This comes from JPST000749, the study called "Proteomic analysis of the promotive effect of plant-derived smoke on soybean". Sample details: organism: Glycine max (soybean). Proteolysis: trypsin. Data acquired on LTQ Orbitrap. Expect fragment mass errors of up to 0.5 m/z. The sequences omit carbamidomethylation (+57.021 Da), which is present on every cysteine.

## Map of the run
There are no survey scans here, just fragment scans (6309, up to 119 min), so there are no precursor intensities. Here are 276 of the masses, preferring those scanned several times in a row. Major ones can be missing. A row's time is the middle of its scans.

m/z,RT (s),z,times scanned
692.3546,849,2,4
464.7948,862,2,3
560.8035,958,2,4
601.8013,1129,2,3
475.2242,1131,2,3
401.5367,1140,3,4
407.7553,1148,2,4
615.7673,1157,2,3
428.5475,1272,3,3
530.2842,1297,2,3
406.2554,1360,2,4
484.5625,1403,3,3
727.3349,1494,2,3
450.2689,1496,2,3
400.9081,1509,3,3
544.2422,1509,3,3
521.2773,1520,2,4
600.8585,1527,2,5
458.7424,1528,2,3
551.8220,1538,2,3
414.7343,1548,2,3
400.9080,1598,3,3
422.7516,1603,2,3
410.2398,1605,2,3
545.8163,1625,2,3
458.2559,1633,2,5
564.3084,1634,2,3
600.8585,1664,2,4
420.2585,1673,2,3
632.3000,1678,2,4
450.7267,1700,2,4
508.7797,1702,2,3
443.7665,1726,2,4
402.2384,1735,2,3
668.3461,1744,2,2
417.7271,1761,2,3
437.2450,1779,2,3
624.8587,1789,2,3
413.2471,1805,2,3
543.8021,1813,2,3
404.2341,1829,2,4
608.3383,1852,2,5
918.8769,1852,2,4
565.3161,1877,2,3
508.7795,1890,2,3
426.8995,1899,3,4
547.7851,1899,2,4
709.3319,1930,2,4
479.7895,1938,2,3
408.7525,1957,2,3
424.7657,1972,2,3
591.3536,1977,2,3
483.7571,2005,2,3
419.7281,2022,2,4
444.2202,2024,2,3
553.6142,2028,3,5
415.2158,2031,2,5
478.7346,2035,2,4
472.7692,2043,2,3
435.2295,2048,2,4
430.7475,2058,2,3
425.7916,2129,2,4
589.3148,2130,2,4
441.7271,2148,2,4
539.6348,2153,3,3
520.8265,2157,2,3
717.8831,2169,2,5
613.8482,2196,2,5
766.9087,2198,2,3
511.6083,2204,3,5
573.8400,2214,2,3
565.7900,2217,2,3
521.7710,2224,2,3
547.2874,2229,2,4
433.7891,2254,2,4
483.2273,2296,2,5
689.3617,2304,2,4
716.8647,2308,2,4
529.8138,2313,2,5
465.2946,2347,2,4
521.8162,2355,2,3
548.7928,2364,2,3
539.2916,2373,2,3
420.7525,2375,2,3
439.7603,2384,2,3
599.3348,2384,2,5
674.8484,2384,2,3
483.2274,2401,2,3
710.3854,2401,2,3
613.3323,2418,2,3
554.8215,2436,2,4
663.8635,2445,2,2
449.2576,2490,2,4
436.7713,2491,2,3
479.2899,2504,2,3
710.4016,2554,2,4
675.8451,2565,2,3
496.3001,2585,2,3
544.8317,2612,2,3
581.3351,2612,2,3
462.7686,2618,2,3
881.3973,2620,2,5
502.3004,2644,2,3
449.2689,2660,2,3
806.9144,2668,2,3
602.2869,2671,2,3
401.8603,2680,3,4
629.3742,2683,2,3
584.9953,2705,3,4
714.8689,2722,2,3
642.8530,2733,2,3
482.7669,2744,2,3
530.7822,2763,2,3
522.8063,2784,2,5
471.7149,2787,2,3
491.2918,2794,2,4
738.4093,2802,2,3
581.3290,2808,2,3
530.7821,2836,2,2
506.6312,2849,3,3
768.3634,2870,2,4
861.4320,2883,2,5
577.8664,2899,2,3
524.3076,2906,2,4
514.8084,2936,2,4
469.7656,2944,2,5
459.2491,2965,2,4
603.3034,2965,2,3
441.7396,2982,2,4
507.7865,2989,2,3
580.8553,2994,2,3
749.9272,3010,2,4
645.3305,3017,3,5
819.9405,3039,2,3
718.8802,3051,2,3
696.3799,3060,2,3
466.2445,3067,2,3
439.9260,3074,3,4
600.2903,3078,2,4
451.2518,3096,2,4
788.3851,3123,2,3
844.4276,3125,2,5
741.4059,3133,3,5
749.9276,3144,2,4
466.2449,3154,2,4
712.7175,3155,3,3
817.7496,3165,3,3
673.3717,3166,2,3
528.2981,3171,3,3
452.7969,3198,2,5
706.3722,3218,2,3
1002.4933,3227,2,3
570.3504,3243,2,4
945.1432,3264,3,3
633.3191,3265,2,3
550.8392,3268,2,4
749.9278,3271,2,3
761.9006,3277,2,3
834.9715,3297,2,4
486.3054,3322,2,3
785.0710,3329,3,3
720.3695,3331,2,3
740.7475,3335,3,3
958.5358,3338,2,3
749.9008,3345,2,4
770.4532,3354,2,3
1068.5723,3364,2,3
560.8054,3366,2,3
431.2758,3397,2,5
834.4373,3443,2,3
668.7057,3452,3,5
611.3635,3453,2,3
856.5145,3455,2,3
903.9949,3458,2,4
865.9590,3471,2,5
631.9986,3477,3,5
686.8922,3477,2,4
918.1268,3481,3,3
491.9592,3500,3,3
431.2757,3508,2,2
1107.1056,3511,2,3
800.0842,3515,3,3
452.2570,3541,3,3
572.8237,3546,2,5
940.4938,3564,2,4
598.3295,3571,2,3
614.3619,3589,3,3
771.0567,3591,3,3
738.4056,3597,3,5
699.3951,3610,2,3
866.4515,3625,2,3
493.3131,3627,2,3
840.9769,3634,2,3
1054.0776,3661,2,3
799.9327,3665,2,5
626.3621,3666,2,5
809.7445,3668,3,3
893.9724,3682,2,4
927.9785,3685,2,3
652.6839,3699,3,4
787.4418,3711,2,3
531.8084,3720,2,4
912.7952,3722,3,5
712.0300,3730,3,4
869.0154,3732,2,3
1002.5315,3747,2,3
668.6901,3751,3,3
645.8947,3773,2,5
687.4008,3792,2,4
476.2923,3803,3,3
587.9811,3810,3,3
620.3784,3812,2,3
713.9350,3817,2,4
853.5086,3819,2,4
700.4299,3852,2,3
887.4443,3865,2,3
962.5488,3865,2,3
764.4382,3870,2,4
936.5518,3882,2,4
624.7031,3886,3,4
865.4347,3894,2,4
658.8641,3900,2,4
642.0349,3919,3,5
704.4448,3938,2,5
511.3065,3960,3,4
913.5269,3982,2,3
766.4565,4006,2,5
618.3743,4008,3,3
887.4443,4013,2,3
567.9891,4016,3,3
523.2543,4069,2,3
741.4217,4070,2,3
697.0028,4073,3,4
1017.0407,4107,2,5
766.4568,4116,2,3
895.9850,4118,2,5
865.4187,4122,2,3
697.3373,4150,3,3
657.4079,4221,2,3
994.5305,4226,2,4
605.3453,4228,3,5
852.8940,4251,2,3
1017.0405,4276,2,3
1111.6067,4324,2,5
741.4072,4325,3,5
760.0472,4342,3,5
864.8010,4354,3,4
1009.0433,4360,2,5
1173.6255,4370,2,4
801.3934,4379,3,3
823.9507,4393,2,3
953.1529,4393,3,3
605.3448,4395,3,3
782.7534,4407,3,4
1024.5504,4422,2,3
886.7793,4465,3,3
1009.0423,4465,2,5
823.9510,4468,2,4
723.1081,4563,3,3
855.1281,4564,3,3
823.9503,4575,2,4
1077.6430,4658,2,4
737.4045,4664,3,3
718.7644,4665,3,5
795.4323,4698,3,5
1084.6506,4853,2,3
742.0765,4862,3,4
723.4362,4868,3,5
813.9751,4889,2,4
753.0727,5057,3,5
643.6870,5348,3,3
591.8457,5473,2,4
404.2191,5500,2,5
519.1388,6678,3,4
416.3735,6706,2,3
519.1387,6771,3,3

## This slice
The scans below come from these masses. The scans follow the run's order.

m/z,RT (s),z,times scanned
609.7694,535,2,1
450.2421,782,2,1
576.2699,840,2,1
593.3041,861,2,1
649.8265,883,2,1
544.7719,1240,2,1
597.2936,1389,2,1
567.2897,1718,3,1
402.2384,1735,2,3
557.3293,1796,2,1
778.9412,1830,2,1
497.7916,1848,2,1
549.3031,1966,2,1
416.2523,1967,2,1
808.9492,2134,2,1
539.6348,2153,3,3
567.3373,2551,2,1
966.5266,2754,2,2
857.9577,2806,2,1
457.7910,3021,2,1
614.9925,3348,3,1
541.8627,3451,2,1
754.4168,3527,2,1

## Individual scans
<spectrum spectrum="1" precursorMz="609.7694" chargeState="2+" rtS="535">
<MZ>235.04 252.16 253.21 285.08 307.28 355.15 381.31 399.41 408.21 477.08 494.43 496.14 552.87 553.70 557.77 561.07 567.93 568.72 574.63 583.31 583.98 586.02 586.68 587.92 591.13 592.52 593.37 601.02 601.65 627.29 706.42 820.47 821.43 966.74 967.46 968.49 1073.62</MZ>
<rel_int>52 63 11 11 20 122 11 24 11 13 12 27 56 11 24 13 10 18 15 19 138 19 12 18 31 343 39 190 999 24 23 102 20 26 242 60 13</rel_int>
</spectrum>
Annotated peaks: 307.28 y2, 592.52 y5, 820.47 y7, 967.46 y8, 552.87 y9++, 252.16 b2, 399.41 b3, 627.29 b5, 235.04 b2-NH3, 496.14 b4-NH3, 601.02 parent-H2O++, 593.37 y5 iso1, 821.43 y7 iso1, 968.49 y8 iso1
Proposed sequence: NHFNNPSTCK - near certain, 99%

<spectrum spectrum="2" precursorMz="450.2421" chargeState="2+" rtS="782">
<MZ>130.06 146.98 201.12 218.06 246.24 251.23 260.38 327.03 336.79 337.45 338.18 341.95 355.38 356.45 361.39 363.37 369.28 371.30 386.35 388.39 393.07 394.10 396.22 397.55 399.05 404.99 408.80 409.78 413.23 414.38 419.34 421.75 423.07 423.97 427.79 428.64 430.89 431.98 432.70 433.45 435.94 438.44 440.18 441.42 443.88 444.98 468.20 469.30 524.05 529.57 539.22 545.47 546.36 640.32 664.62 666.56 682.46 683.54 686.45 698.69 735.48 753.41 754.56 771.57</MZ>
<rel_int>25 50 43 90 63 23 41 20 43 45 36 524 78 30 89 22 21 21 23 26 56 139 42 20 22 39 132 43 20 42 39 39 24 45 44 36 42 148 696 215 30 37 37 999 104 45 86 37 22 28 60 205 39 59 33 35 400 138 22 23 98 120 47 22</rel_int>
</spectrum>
Annotated peaks: 260.38 y2, 361.39 y3, 432.70 y4, 545.47 y5, 682.46 y6, 341.95 y6++, 218.06 b2, 468.20 b4, 539.22 b5, 640.32 b6, 753.41 b7, 414.38 y4-H2O, 735.48 b7-H2O, 327.03 a3, 441.42 parent-H2O++, 469.30 b4 iso1, 546.36 y5 iso1, 683.54 y6 iso1, 754.56 b7 iso1
Proposed sequence: GCHIATLK - near certain, 99%

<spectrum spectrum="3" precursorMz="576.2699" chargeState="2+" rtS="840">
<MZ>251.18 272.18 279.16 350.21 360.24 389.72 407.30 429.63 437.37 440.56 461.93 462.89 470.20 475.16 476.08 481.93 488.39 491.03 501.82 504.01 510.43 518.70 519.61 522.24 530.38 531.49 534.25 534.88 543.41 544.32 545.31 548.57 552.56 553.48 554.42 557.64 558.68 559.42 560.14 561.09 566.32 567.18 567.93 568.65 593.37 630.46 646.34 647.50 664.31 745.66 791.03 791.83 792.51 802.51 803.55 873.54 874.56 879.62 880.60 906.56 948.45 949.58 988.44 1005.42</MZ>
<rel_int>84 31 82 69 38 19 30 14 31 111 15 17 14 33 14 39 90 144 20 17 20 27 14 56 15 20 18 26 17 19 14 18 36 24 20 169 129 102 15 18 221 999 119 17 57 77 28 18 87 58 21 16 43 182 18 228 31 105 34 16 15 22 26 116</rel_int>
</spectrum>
Annotated peaks: 360.24 y3, 488.39 y4, 559.42 y5, 630.46 y6, 802.51 y8, 873.54 y9, 437.37 y9++, 279.16 b2, 350.21 b3, 407.30 b4, 522.24 b5, 593.37 b6, 664.31 b7, 792.51 b8, 1005.42 b10, 646.34 b7-H2O, 988.44 b10-NH3, 251.18 a2, 567.18 parent-H2O++, 803.55 y8 iso1, 874.56 y9 iso1
Proposed sequence: DYAGDAAQNVK - near certain, 99%

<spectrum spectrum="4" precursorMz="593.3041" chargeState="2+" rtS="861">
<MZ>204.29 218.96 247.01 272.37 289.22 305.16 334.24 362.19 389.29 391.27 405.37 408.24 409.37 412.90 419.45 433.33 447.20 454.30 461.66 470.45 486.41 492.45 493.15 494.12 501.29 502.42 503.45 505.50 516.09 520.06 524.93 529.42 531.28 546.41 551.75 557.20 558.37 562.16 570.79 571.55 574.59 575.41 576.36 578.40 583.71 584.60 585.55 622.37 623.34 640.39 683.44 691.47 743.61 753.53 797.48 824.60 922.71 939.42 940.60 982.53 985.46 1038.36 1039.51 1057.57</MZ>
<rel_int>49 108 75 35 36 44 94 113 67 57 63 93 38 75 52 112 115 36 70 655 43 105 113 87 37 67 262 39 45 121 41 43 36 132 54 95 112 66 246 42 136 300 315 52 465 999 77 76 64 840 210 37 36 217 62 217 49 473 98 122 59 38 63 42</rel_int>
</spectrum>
Annotated peaks: 204.29 y2, 389.29 y4, 503.45 y5, 640.39 y6, 753.53 y7, 824.60 y8, 412.90 y8++, 939.42 y9, 470.45 y9++, 520.06 y10++, 362.19 b3, 433.33 b4, 546.41 b5, 683.44 b6, 797.48 b7, 982.53 b9, 1039.51 b10, 486.41 y5-NH3, 622.37 y6-H2O, 334.24 a3, 405.37 a4, 584.60 parent-H2O++, 940.60 y9 iso1
Proposed sequence: FVDAIHNGQGK - near certain, 99%

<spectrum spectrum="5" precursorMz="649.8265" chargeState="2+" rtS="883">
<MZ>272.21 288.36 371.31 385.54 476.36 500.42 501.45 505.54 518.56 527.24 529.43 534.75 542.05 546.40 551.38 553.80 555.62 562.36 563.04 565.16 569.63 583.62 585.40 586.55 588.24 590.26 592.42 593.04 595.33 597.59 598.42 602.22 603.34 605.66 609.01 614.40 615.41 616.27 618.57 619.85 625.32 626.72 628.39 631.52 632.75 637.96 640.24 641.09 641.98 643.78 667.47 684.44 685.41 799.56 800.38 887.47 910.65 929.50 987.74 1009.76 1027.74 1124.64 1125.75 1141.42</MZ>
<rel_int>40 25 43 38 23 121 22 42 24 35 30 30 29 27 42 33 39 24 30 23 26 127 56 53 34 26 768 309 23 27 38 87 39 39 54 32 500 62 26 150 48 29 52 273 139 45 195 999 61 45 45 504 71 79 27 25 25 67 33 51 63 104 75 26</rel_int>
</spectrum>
Annotated peaks: 684.44 y6, 799.56 y7, 1027.74 y9, 592.42 y10++, 272.21 b2, 371.31 b3, 500.42 b4, 615.41 b5, 987.74 b9, 1124.64 b10, 667.47 y6-NH3, 910.65 y8-H2O, 598.42 b5-NH3, 583.62 y10-H2O++ or y5, 641.09 parent-H2O++, 501.45 b4 iso1, 616.27 b5 iso1, 685.41 y6 iso1, 800.38 y7 iso1, 1125.75 b10 iso1
Proposed sequence: DRVEDTLSAHR - near certain, 99%

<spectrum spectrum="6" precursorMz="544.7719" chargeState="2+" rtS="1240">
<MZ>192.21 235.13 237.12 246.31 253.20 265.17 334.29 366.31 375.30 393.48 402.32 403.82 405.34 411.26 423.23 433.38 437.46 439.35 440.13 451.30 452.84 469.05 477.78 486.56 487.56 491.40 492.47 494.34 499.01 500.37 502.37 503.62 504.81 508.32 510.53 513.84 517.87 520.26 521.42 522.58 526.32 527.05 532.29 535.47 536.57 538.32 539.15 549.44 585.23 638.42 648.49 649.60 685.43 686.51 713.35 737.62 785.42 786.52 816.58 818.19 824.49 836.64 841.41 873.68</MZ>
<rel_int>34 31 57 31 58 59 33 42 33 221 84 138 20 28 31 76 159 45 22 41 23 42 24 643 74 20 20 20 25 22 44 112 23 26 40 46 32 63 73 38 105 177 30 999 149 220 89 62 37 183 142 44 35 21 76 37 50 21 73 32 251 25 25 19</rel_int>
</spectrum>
Annotated peaks: 253.20 y2, 366.31 y3, 494.34 y4, 638.42 y6, 824.49 y8, 265.17 b2, 451.30 b4, 538.32 b5, 403.82 y8-H2O++, 334.29 b3-H2O, 520.26 b5-H2O, 237.12 a2, 423.23 a4, 535.47 parent-H2O++, 539.15 b5 iso1
Proposed sequence: YTSVSGQIPH - near certain, 99%

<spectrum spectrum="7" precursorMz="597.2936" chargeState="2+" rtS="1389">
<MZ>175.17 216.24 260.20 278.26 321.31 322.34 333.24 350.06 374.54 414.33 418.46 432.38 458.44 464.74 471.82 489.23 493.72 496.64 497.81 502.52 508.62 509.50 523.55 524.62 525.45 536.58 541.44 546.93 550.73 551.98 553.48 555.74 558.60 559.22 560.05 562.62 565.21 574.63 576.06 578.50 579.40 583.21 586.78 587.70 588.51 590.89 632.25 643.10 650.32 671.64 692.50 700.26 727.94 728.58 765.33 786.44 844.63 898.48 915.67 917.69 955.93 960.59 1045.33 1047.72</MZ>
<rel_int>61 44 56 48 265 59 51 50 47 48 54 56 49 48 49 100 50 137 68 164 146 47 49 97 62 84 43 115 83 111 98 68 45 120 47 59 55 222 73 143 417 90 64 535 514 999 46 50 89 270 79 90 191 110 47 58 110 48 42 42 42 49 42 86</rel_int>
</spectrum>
Annotated peaks: 260.20 y2, 374.54 y3, 502.52 y4, 844.63 y8, 915.67 y9, 458.44 y9++, 692.50 b7, 1047.72 b10
Proposed sequence: DYAGDAVQNIK - very likely, 90%

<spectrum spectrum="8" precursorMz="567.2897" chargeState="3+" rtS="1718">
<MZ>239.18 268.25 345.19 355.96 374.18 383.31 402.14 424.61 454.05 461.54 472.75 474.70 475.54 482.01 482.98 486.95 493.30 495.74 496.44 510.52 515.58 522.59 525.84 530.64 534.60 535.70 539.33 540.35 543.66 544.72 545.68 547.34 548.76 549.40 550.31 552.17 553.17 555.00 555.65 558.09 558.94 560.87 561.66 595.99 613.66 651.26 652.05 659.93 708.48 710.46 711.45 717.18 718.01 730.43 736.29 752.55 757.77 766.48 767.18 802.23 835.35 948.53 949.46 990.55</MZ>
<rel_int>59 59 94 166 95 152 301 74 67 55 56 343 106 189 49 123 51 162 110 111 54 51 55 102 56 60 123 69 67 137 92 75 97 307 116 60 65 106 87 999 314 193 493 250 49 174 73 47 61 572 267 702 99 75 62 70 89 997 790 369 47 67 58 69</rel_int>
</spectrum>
Annotated peaks: 710.46 y5, 355.96 y5++, 948.53 y7, 474.70 y7++, 539.33 y8++, 595.99 y9++, 659.93 y10++, 717.18 y11++, 766.48 y12++, 802.23 y13++, 268.25 b3, 752.55 b7, 990.55 b9, 495.74 b9++, 544.72 b10++, 493.30 b5-NH3, 486.95 b9-H2O++, 561.66 parent-H2O+++, 711.45 y5 iso1
Proposed sequence: PAVNQIETHPYFQR - near certain, 99%

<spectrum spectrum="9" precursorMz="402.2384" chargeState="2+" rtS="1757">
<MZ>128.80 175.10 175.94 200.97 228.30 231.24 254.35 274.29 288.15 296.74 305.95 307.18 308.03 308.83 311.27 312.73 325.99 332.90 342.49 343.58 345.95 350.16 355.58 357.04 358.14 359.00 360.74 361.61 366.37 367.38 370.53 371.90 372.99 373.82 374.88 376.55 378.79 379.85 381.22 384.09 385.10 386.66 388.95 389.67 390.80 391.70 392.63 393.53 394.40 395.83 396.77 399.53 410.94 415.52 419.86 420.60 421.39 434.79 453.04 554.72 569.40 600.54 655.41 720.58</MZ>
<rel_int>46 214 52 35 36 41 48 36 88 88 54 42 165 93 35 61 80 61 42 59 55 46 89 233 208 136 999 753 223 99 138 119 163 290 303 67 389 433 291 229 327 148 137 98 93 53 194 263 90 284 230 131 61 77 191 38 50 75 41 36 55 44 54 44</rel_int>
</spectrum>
Annotated peaks: -
Proposed sequence: none found

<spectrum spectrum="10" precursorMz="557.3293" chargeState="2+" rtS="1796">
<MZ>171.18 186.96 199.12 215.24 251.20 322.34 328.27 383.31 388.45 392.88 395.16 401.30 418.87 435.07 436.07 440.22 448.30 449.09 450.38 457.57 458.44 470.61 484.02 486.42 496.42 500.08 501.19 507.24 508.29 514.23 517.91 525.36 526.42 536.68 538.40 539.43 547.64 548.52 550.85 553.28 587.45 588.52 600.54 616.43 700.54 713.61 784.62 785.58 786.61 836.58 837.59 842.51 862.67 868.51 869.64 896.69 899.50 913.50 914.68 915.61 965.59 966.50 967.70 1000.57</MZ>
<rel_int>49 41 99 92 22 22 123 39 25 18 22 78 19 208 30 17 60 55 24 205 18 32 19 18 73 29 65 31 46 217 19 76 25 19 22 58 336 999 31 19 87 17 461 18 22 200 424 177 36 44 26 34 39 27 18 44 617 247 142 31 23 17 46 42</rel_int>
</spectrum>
Annotated peaks: 600.54 y6, 713.61 y7, 842.51 y8, 899.50 y9, 450.38 y9++, 1000.57 y10, 215.24 b2, 401.30 b4, 514.23 b5, 896.69 b9, 967.70 b10, 383.31 b4-H2O, 496.42 b5-H2O, 548.52 parent-H2O++
Proposed sequence: LTGEIPATLAK - near certain, 99%

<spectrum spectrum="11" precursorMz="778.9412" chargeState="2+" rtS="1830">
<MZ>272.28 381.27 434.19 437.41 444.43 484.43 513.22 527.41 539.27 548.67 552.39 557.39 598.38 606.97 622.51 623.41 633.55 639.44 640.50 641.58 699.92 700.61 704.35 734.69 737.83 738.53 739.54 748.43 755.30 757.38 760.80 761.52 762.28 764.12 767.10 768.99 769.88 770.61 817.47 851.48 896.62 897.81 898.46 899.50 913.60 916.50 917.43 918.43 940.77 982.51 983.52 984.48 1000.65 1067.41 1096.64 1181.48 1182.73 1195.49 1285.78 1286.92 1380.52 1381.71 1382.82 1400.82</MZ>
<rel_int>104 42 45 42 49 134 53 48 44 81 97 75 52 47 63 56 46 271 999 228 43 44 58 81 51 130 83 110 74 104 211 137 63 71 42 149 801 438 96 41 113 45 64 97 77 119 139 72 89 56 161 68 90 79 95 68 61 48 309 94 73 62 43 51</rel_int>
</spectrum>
Annotated peaks: 272.28 y2, 527.41 y4, 640.50 y5, 913.60 y8, 1000.65 y9, 606.97 y11++, 699.92 y13++, 444.43 b5, 557.39 b6, 917.43 b10, 1285.78 b13, 1382.82 b14, 622.51 y5-H2O, 738.53 y6-NH3, 896.62 y8-NH3, 982.51 y9-H2O, 983.52 y9-NH3, 1096.64 y10-NH3, 734.69 y14-H2O++, 539.27 b6-H2O, 899.50 b10-H2O, 769.88 parent-H2O++, 641.58 y5 iso1, 897.81 y8-NH3 iso1, 918.43 b10 iso1, 984.48 y9-NH3 iso1, 1286.92 b13 iso1
Proposed sequence: ASSVVISGTDIVRPR - near certain, 99%

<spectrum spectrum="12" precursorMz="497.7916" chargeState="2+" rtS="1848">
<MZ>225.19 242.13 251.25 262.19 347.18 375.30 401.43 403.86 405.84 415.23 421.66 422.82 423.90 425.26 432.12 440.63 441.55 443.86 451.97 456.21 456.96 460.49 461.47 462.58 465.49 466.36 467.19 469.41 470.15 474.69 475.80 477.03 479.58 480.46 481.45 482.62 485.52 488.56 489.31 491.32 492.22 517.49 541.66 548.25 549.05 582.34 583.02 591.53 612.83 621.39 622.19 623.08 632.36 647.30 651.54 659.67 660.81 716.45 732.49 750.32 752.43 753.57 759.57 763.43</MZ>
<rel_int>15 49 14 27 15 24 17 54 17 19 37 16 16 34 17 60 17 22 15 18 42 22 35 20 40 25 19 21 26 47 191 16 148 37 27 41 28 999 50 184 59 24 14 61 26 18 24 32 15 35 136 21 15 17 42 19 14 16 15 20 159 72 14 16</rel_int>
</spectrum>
Annotated peaks: 262.19 y2, 375.30 y3, 651.54 y5, 752.43 y6, 242.13 b2, 753.57 y6 iso1
Proposed sequence: LQTYLLSR picked at isotope +1 - near certain, 99%

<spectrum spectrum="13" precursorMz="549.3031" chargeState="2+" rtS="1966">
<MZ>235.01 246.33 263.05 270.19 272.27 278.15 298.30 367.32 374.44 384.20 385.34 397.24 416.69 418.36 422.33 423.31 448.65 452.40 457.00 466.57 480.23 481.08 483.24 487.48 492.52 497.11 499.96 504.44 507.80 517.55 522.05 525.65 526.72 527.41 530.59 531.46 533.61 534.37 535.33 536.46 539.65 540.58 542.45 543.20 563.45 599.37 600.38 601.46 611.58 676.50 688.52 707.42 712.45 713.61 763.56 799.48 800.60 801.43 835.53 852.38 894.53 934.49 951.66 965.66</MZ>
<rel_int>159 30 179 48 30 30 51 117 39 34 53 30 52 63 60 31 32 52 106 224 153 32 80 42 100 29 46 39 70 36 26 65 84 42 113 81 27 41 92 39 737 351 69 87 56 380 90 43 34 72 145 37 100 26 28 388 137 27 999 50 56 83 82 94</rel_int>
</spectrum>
Annotated peaks: 246.33 y2, 374.44 y3, 487.48 y4, 688.52 y6, 835.53 y7, 263.05 b2, 852.38 b7, 951.66 b8, 707.42 b6-NH3, 934.49 b8-NH3
Proposed sequence: VYFSNLQVK - near certain, 99%

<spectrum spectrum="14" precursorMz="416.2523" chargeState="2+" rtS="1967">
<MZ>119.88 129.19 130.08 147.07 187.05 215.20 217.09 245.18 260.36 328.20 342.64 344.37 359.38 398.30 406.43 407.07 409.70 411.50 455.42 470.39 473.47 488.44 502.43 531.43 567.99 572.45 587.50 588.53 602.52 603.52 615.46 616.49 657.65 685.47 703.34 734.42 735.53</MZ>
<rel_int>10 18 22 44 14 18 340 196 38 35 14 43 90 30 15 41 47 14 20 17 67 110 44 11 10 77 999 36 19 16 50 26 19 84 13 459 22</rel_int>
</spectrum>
Annotated peaks: 147.07 y1, 260.36 y2, 359.38 y3, 488.44 y4, 587.50 y5, 734.42 y6, 245.18 b2, 344.37 b3, 473.47 b4, 572.45 b5, 685.47 b6, 130.08 y1-NH3, 455.42 b4-H2O, 217.09 a2, 588.53 y5 iso1, 735.53 y6 iso1
Proposed sequence: PFVEVLK - near certain, 99%

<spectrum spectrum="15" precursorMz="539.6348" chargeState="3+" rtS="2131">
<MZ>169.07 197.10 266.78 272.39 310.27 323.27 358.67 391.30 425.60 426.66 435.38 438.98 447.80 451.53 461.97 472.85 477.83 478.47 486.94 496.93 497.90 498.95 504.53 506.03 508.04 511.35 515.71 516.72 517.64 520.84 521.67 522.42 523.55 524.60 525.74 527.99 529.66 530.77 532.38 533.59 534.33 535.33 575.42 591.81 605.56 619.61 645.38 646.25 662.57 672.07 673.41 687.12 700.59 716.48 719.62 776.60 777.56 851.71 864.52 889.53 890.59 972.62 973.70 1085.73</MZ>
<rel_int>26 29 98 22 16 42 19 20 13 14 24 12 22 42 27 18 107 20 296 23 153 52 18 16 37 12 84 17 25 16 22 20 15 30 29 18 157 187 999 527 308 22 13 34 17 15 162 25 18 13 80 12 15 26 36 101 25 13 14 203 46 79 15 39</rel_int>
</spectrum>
Annotated peaks: 272.39 y2, 435.38 y3, 532.38 y4, 266.78 y4++, 645.38 y5, 323.27 y5++, 716.48 y6, 515.71 y10++, 461.97 y13+++, 451.53 b9++, 972.62 b10, 486.94 b10++, 1085.73 b11, 591.81 b12++, 673.41 b13++, 477.83 b10-H2O++, 646.25 y5 iso1, 973.70 b10 iso1
Proposed sequence: YARPVLGGSALPYPR - near certain, 99%

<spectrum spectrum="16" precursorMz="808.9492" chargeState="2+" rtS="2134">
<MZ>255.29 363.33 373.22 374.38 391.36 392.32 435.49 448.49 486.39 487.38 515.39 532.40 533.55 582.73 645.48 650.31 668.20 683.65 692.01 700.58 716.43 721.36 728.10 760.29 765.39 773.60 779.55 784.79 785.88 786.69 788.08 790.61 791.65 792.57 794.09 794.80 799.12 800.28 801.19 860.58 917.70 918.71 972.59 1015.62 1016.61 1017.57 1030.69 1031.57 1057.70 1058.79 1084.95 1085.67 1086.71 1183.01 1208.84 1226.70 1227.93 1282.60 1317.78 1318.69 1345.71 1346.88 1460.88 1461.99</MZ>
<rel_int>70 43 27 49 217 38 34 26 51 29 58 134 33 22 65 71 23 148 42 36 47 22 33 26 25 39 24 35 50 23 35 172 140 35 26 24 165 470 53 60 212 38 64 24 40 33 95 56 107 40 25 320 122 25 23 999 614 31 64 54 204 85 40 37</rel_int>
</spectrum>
Same neutral mass as scan 15, at another charge and at about the same time. The peaks in common include that scan's b10, b11, y4, y5 and y6.
Annotated peaks: 532.40 y4, 645.48 y5, 716.43 y6, 860.58 y8, 917.70 y9, 1030.69 y10, 1226.70 y12, 692.01 y13++, 391.36 b3, 700.58 b6, 972.59 b10, 1085.67 b11, 1345.71 b13, 255.29 y2-NH3, 515.39 y4-NH3, 1208.84 y12-H2O, 373.22 b3-H2O, 374.38 b3-NH3, 363.33 a3, 1057.70 a11, 800.28 parent-H2O++, 392.32 b3 iso1, 533.55 y4 iso1, 918.71 y9 iso1, 1031.57 y10 iso1, 1086.71 b11 iso1, 1346.88 b13 iso1
Proposed sequence: YARPVLGGSALPYPR - near certain, 99%

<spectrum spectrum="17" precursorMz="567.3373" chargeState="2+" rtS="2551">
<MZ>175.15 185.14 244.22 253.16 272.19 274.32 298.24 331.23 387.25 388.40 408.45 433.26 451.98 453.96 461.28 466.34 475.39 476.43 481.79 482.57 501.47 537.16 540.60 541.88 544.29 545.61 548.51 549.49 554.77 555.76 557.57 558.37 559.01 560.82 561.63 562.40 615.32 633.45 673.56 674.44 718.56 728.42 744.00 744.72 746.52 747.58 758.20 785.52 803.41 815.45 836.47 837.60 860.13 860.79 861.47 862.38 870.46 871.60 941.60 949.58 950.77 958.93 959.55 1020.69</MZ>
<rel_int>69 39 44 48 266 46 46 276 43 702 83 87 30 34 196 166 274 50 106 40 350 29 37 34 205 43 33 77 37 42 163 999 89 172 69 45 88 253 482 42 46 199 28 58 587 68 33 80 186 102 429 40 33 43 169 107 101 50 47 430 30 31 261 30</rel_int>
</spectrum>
Annotated peaks: 175.15 y1, 274.32 y2, 331.23 y3, 388.40 y4, 501.47 y5, 673.56 y7, 836.47 y8, 949.58 y9, 475.39 y9++, 1020.69 y10, 185.14 b2, 298.24 b3, 461.28 b4, 562.40 b5, 633.45 b6, 746.52 b7, 803.41 b8, 959.55 b10, 466.34 y9-H2O++, 544.29 b5-H2O, 615.32 b6-H2O, 728.42 b7-H2O, 785.52 b8-H2O, 941.60 b10-H2O, 433.26 a4, 718.56 a7, 558.37 parent-H2O++, 674.44 y7 iso1, 747.58 b7 iso1, 837.60 y8 iso1, 950.77 y9 iso1
Proposed sequence: LALYTALGGVR - near certain, 99%

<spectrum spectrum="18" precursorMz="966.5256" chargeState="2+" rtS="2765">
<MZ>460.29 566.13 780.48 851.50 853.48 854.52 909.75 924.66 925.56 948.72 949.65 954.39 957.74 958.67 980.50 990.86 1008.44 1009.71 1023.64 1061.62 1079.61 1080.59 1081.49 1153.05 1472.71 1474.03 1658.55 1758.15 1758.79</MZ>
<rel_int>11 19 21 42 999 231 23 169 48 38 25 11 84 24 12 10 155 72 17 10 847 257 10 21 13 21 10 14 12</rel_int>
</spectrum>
Annotated peaks: 460.29 y4, 853.48 y8, 924.66 y9, 780.48 b7, 1008.44 b9, 1079.61 b10, 1061.62 b10-H2O, 957.74 parent-H2O++, 854.52 y8 iso1, 925.56 y9 iso1, 1080.59 b10 iso1
Proposed sequence: PLVIEEVEVAPPQAGEVR - very likely, 90%

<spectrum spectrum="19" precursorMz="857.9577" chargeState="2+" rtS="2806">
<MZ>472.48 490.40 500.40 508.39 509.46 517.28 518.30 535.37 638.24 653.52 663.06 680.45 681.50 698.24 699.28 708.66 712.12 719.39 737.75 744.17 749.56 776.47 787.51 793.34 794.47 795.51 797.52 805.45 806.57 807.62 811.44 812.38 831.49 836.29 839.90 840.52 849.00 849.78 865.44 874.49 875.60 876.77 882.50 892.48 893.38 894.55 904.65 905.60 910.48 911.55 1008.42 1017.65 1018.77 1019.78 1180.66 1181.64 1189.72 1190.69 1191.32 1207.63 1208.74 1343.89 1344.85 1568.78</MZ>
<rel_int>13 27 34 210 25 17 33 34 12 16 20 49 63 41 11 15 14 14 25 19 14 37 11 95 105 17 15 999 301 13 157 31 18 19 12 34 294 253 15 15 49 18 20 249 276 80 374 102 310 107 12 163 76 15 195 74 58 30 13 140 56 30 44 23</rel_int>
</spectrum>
Annotated peaks: 508.39 y4, 805.45 y7, 904.65 y8, 1017.65 y9, 1180.66 y10, 1343.89 y11, 535.37 b5, 698.24 b6, 811.44 b7, 910.48 b8, 1207.63 b11, 1568.78 b14, 490.40 y4-H2O, 500.40 y9-H2O++, 517.28 b5-H2O, 518.30 b5-NH3, 680.45 b6-H2O, 793.34 b7-H2O, 794.47 b7-NH3, 892.48 b8-H2O, 893.38 b8-NH3, 1189.72 b11-H2O, 849.00 parent-H2O++, 699.28 b6 iso1, 795.51 b7-NH3 iso1, 806.57 y7 iso1, 812.38 b7 iso1, 894.55 b8-NH3 iso1, 905.60 y8 iso1, 911.55 b8 iso1, 1018.77 y9 iso1, 1181.64 y10 iso1, 1208.74 b11 iso1
Proposed sequence: VGTNYYIVPSLPYTK - near certain, 99%

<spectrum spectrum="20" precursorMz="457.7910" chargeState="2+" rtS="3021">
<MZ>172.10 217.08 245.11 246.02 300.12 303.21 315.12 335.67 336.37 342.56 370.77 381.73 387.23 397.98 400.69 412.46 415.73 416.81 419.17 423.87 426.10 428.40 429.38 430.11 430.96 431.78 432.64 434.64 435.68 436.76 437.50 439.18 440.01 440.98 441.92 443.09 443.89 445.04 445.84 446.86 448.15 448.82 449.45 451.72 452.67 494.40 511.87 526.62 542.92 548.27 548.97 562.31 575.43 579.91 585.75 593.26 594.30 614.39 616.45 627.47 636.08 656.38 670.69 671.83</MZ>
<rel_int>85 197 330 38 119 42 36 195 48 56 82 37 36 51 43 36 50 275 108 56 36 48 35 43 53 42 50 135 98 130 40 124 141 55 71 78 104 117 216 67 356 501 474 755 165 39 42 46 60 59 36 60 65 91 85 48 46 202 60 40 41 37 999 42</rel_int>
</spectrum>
Annotated peaks: -
Proposed sequence: no reliable match

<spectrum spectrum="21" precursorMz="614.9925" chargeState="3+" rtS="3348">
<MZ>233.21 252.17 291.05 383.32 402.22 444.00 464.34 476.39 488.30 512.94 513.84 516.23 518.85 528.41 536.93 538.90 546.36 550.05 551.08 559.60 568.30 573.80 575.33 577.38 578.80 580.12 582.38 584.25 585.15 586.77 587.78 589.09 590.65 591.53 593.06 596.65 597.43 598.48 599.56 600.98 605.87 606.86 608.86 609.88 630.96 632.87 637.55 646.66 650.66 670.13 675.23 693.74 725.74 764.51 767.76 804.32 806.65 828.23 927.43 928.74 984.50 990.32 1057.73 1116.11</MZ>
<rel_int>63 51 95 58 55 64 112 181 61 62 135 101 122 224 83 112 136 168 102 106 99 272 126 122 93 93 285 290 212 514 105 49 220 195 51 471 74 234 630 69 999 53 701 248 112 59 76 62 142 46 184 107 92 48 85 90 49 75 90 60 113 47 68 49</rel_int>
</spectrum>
Annotated peaks: -
Proposed sequence: none found

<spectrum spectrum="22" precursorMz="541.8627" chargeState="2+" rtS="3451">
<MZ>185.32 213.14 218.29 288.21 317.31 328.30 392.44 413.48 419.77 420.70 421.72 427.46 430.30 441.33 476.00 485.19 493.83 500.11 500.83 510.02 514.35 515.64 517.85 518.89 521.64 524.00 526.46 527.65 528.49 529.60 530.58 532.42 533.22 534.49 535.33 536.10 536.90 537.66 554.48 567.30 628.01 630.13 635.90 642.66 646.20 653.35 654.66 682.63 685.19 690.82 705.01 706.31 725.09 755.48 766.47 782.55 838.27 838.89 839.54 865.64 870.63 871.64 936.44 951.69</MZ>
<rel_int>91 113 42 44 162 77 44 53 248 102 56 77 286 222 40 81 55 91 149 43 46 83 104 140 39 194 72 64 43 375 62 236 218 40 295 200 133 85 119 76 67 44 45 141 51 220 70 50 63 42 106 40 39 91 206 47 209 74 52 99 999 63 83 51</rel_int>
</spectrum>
Annotated peaks: 218.29 y2, 317.31 y3, 430.30 y4, 529.60 y5, 642.66 y6, 755.48 y7, 870.63 y8, 213.14 b2, 328.30 b3, 441.33 b4, 554.48 b5, 653.35 b6, 766.47 b7, 865.64 b8, 185.32 a2, 526.46 a5, 530.58 y5 iso1, 871.64 y8 iso1
Proposed sequence: VIDLLVIVAK - near certain, 99%

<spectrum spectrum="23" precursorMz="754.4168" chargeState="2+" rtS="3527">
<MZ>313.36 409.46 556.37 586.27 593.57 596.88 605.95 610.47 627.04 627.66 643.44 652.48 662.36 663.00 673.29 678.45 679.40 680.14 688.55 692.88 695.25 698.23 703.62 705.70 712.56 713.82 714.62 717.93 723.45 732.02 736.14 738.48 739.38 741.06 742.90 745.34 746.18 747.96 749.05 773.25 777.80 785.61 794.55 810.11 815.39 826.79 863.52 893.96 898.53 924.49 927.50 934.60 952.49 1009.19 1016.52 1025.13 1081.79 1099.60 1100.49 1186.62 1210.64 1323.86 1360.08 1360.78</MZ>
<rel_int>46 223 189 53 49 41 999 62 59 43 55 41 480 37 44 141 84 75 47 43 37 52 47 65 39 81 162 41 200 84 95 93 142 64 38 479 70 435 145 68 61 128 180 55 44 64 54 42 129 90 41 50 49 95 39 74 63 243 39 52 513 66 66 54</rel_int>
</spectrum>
Annotated peaks: 409.46 y3, 556.37 y4, 714.62 y6, 785.61 y7, 898.53 y8, 1210.64 y11, 605.95 y11++, 1323.86 y12, 662.36 y12++, 723.45 b7, 794.55 b8, 952.49 b10, 1099.60 b11, 1186.62 b12, 593.57 b6-NH3, 863.52 b9-H2O, 934.60 b10-H2O, 1081.79 b11-H2O, 745.34 parent-H2O++, 1100.49 b11 iso1
Proposed sequence: IALPSQLASAFSFR - near certain, 99%

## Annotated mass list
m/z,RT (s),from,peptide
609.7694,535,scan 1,NHFNNPSTCK
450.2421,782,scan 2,GCHIATLK
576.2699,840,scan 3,DYAGDAAQNVK
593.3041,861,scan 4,FVDAIHNGQGK
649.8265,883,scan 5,DRVEDTLSAHR
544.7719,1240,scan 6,YTSVSGQIPH
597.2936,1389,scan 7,DYAGDAVQNIK
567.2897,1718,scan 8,PAVNQIETHPYFQR
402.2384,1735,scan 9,no label
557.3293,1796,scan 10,LTGEIPATLAK
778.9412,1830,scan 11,ASSVVISGTDIVRPR
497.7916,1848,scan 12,LQTYLLSR picked at isotope +1
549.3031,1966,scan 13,VYFSNLQVK
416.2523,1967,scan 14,PFVEVLK
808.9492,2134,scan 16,YARPVLGGSALPYPR
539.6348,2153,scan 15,YARPVLGGSALPYPR
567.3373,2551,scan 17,LALYTALGGVR
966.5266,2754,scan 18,PLVIEEVEVAPPQAGEVR
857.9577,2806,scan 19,VGTNYYIVPSLPYTK
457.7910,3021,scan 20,no label
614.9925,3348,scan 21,no label
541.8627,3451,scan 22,VIDLLVIVAK
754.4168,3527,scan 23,IALPSQLASAFSFR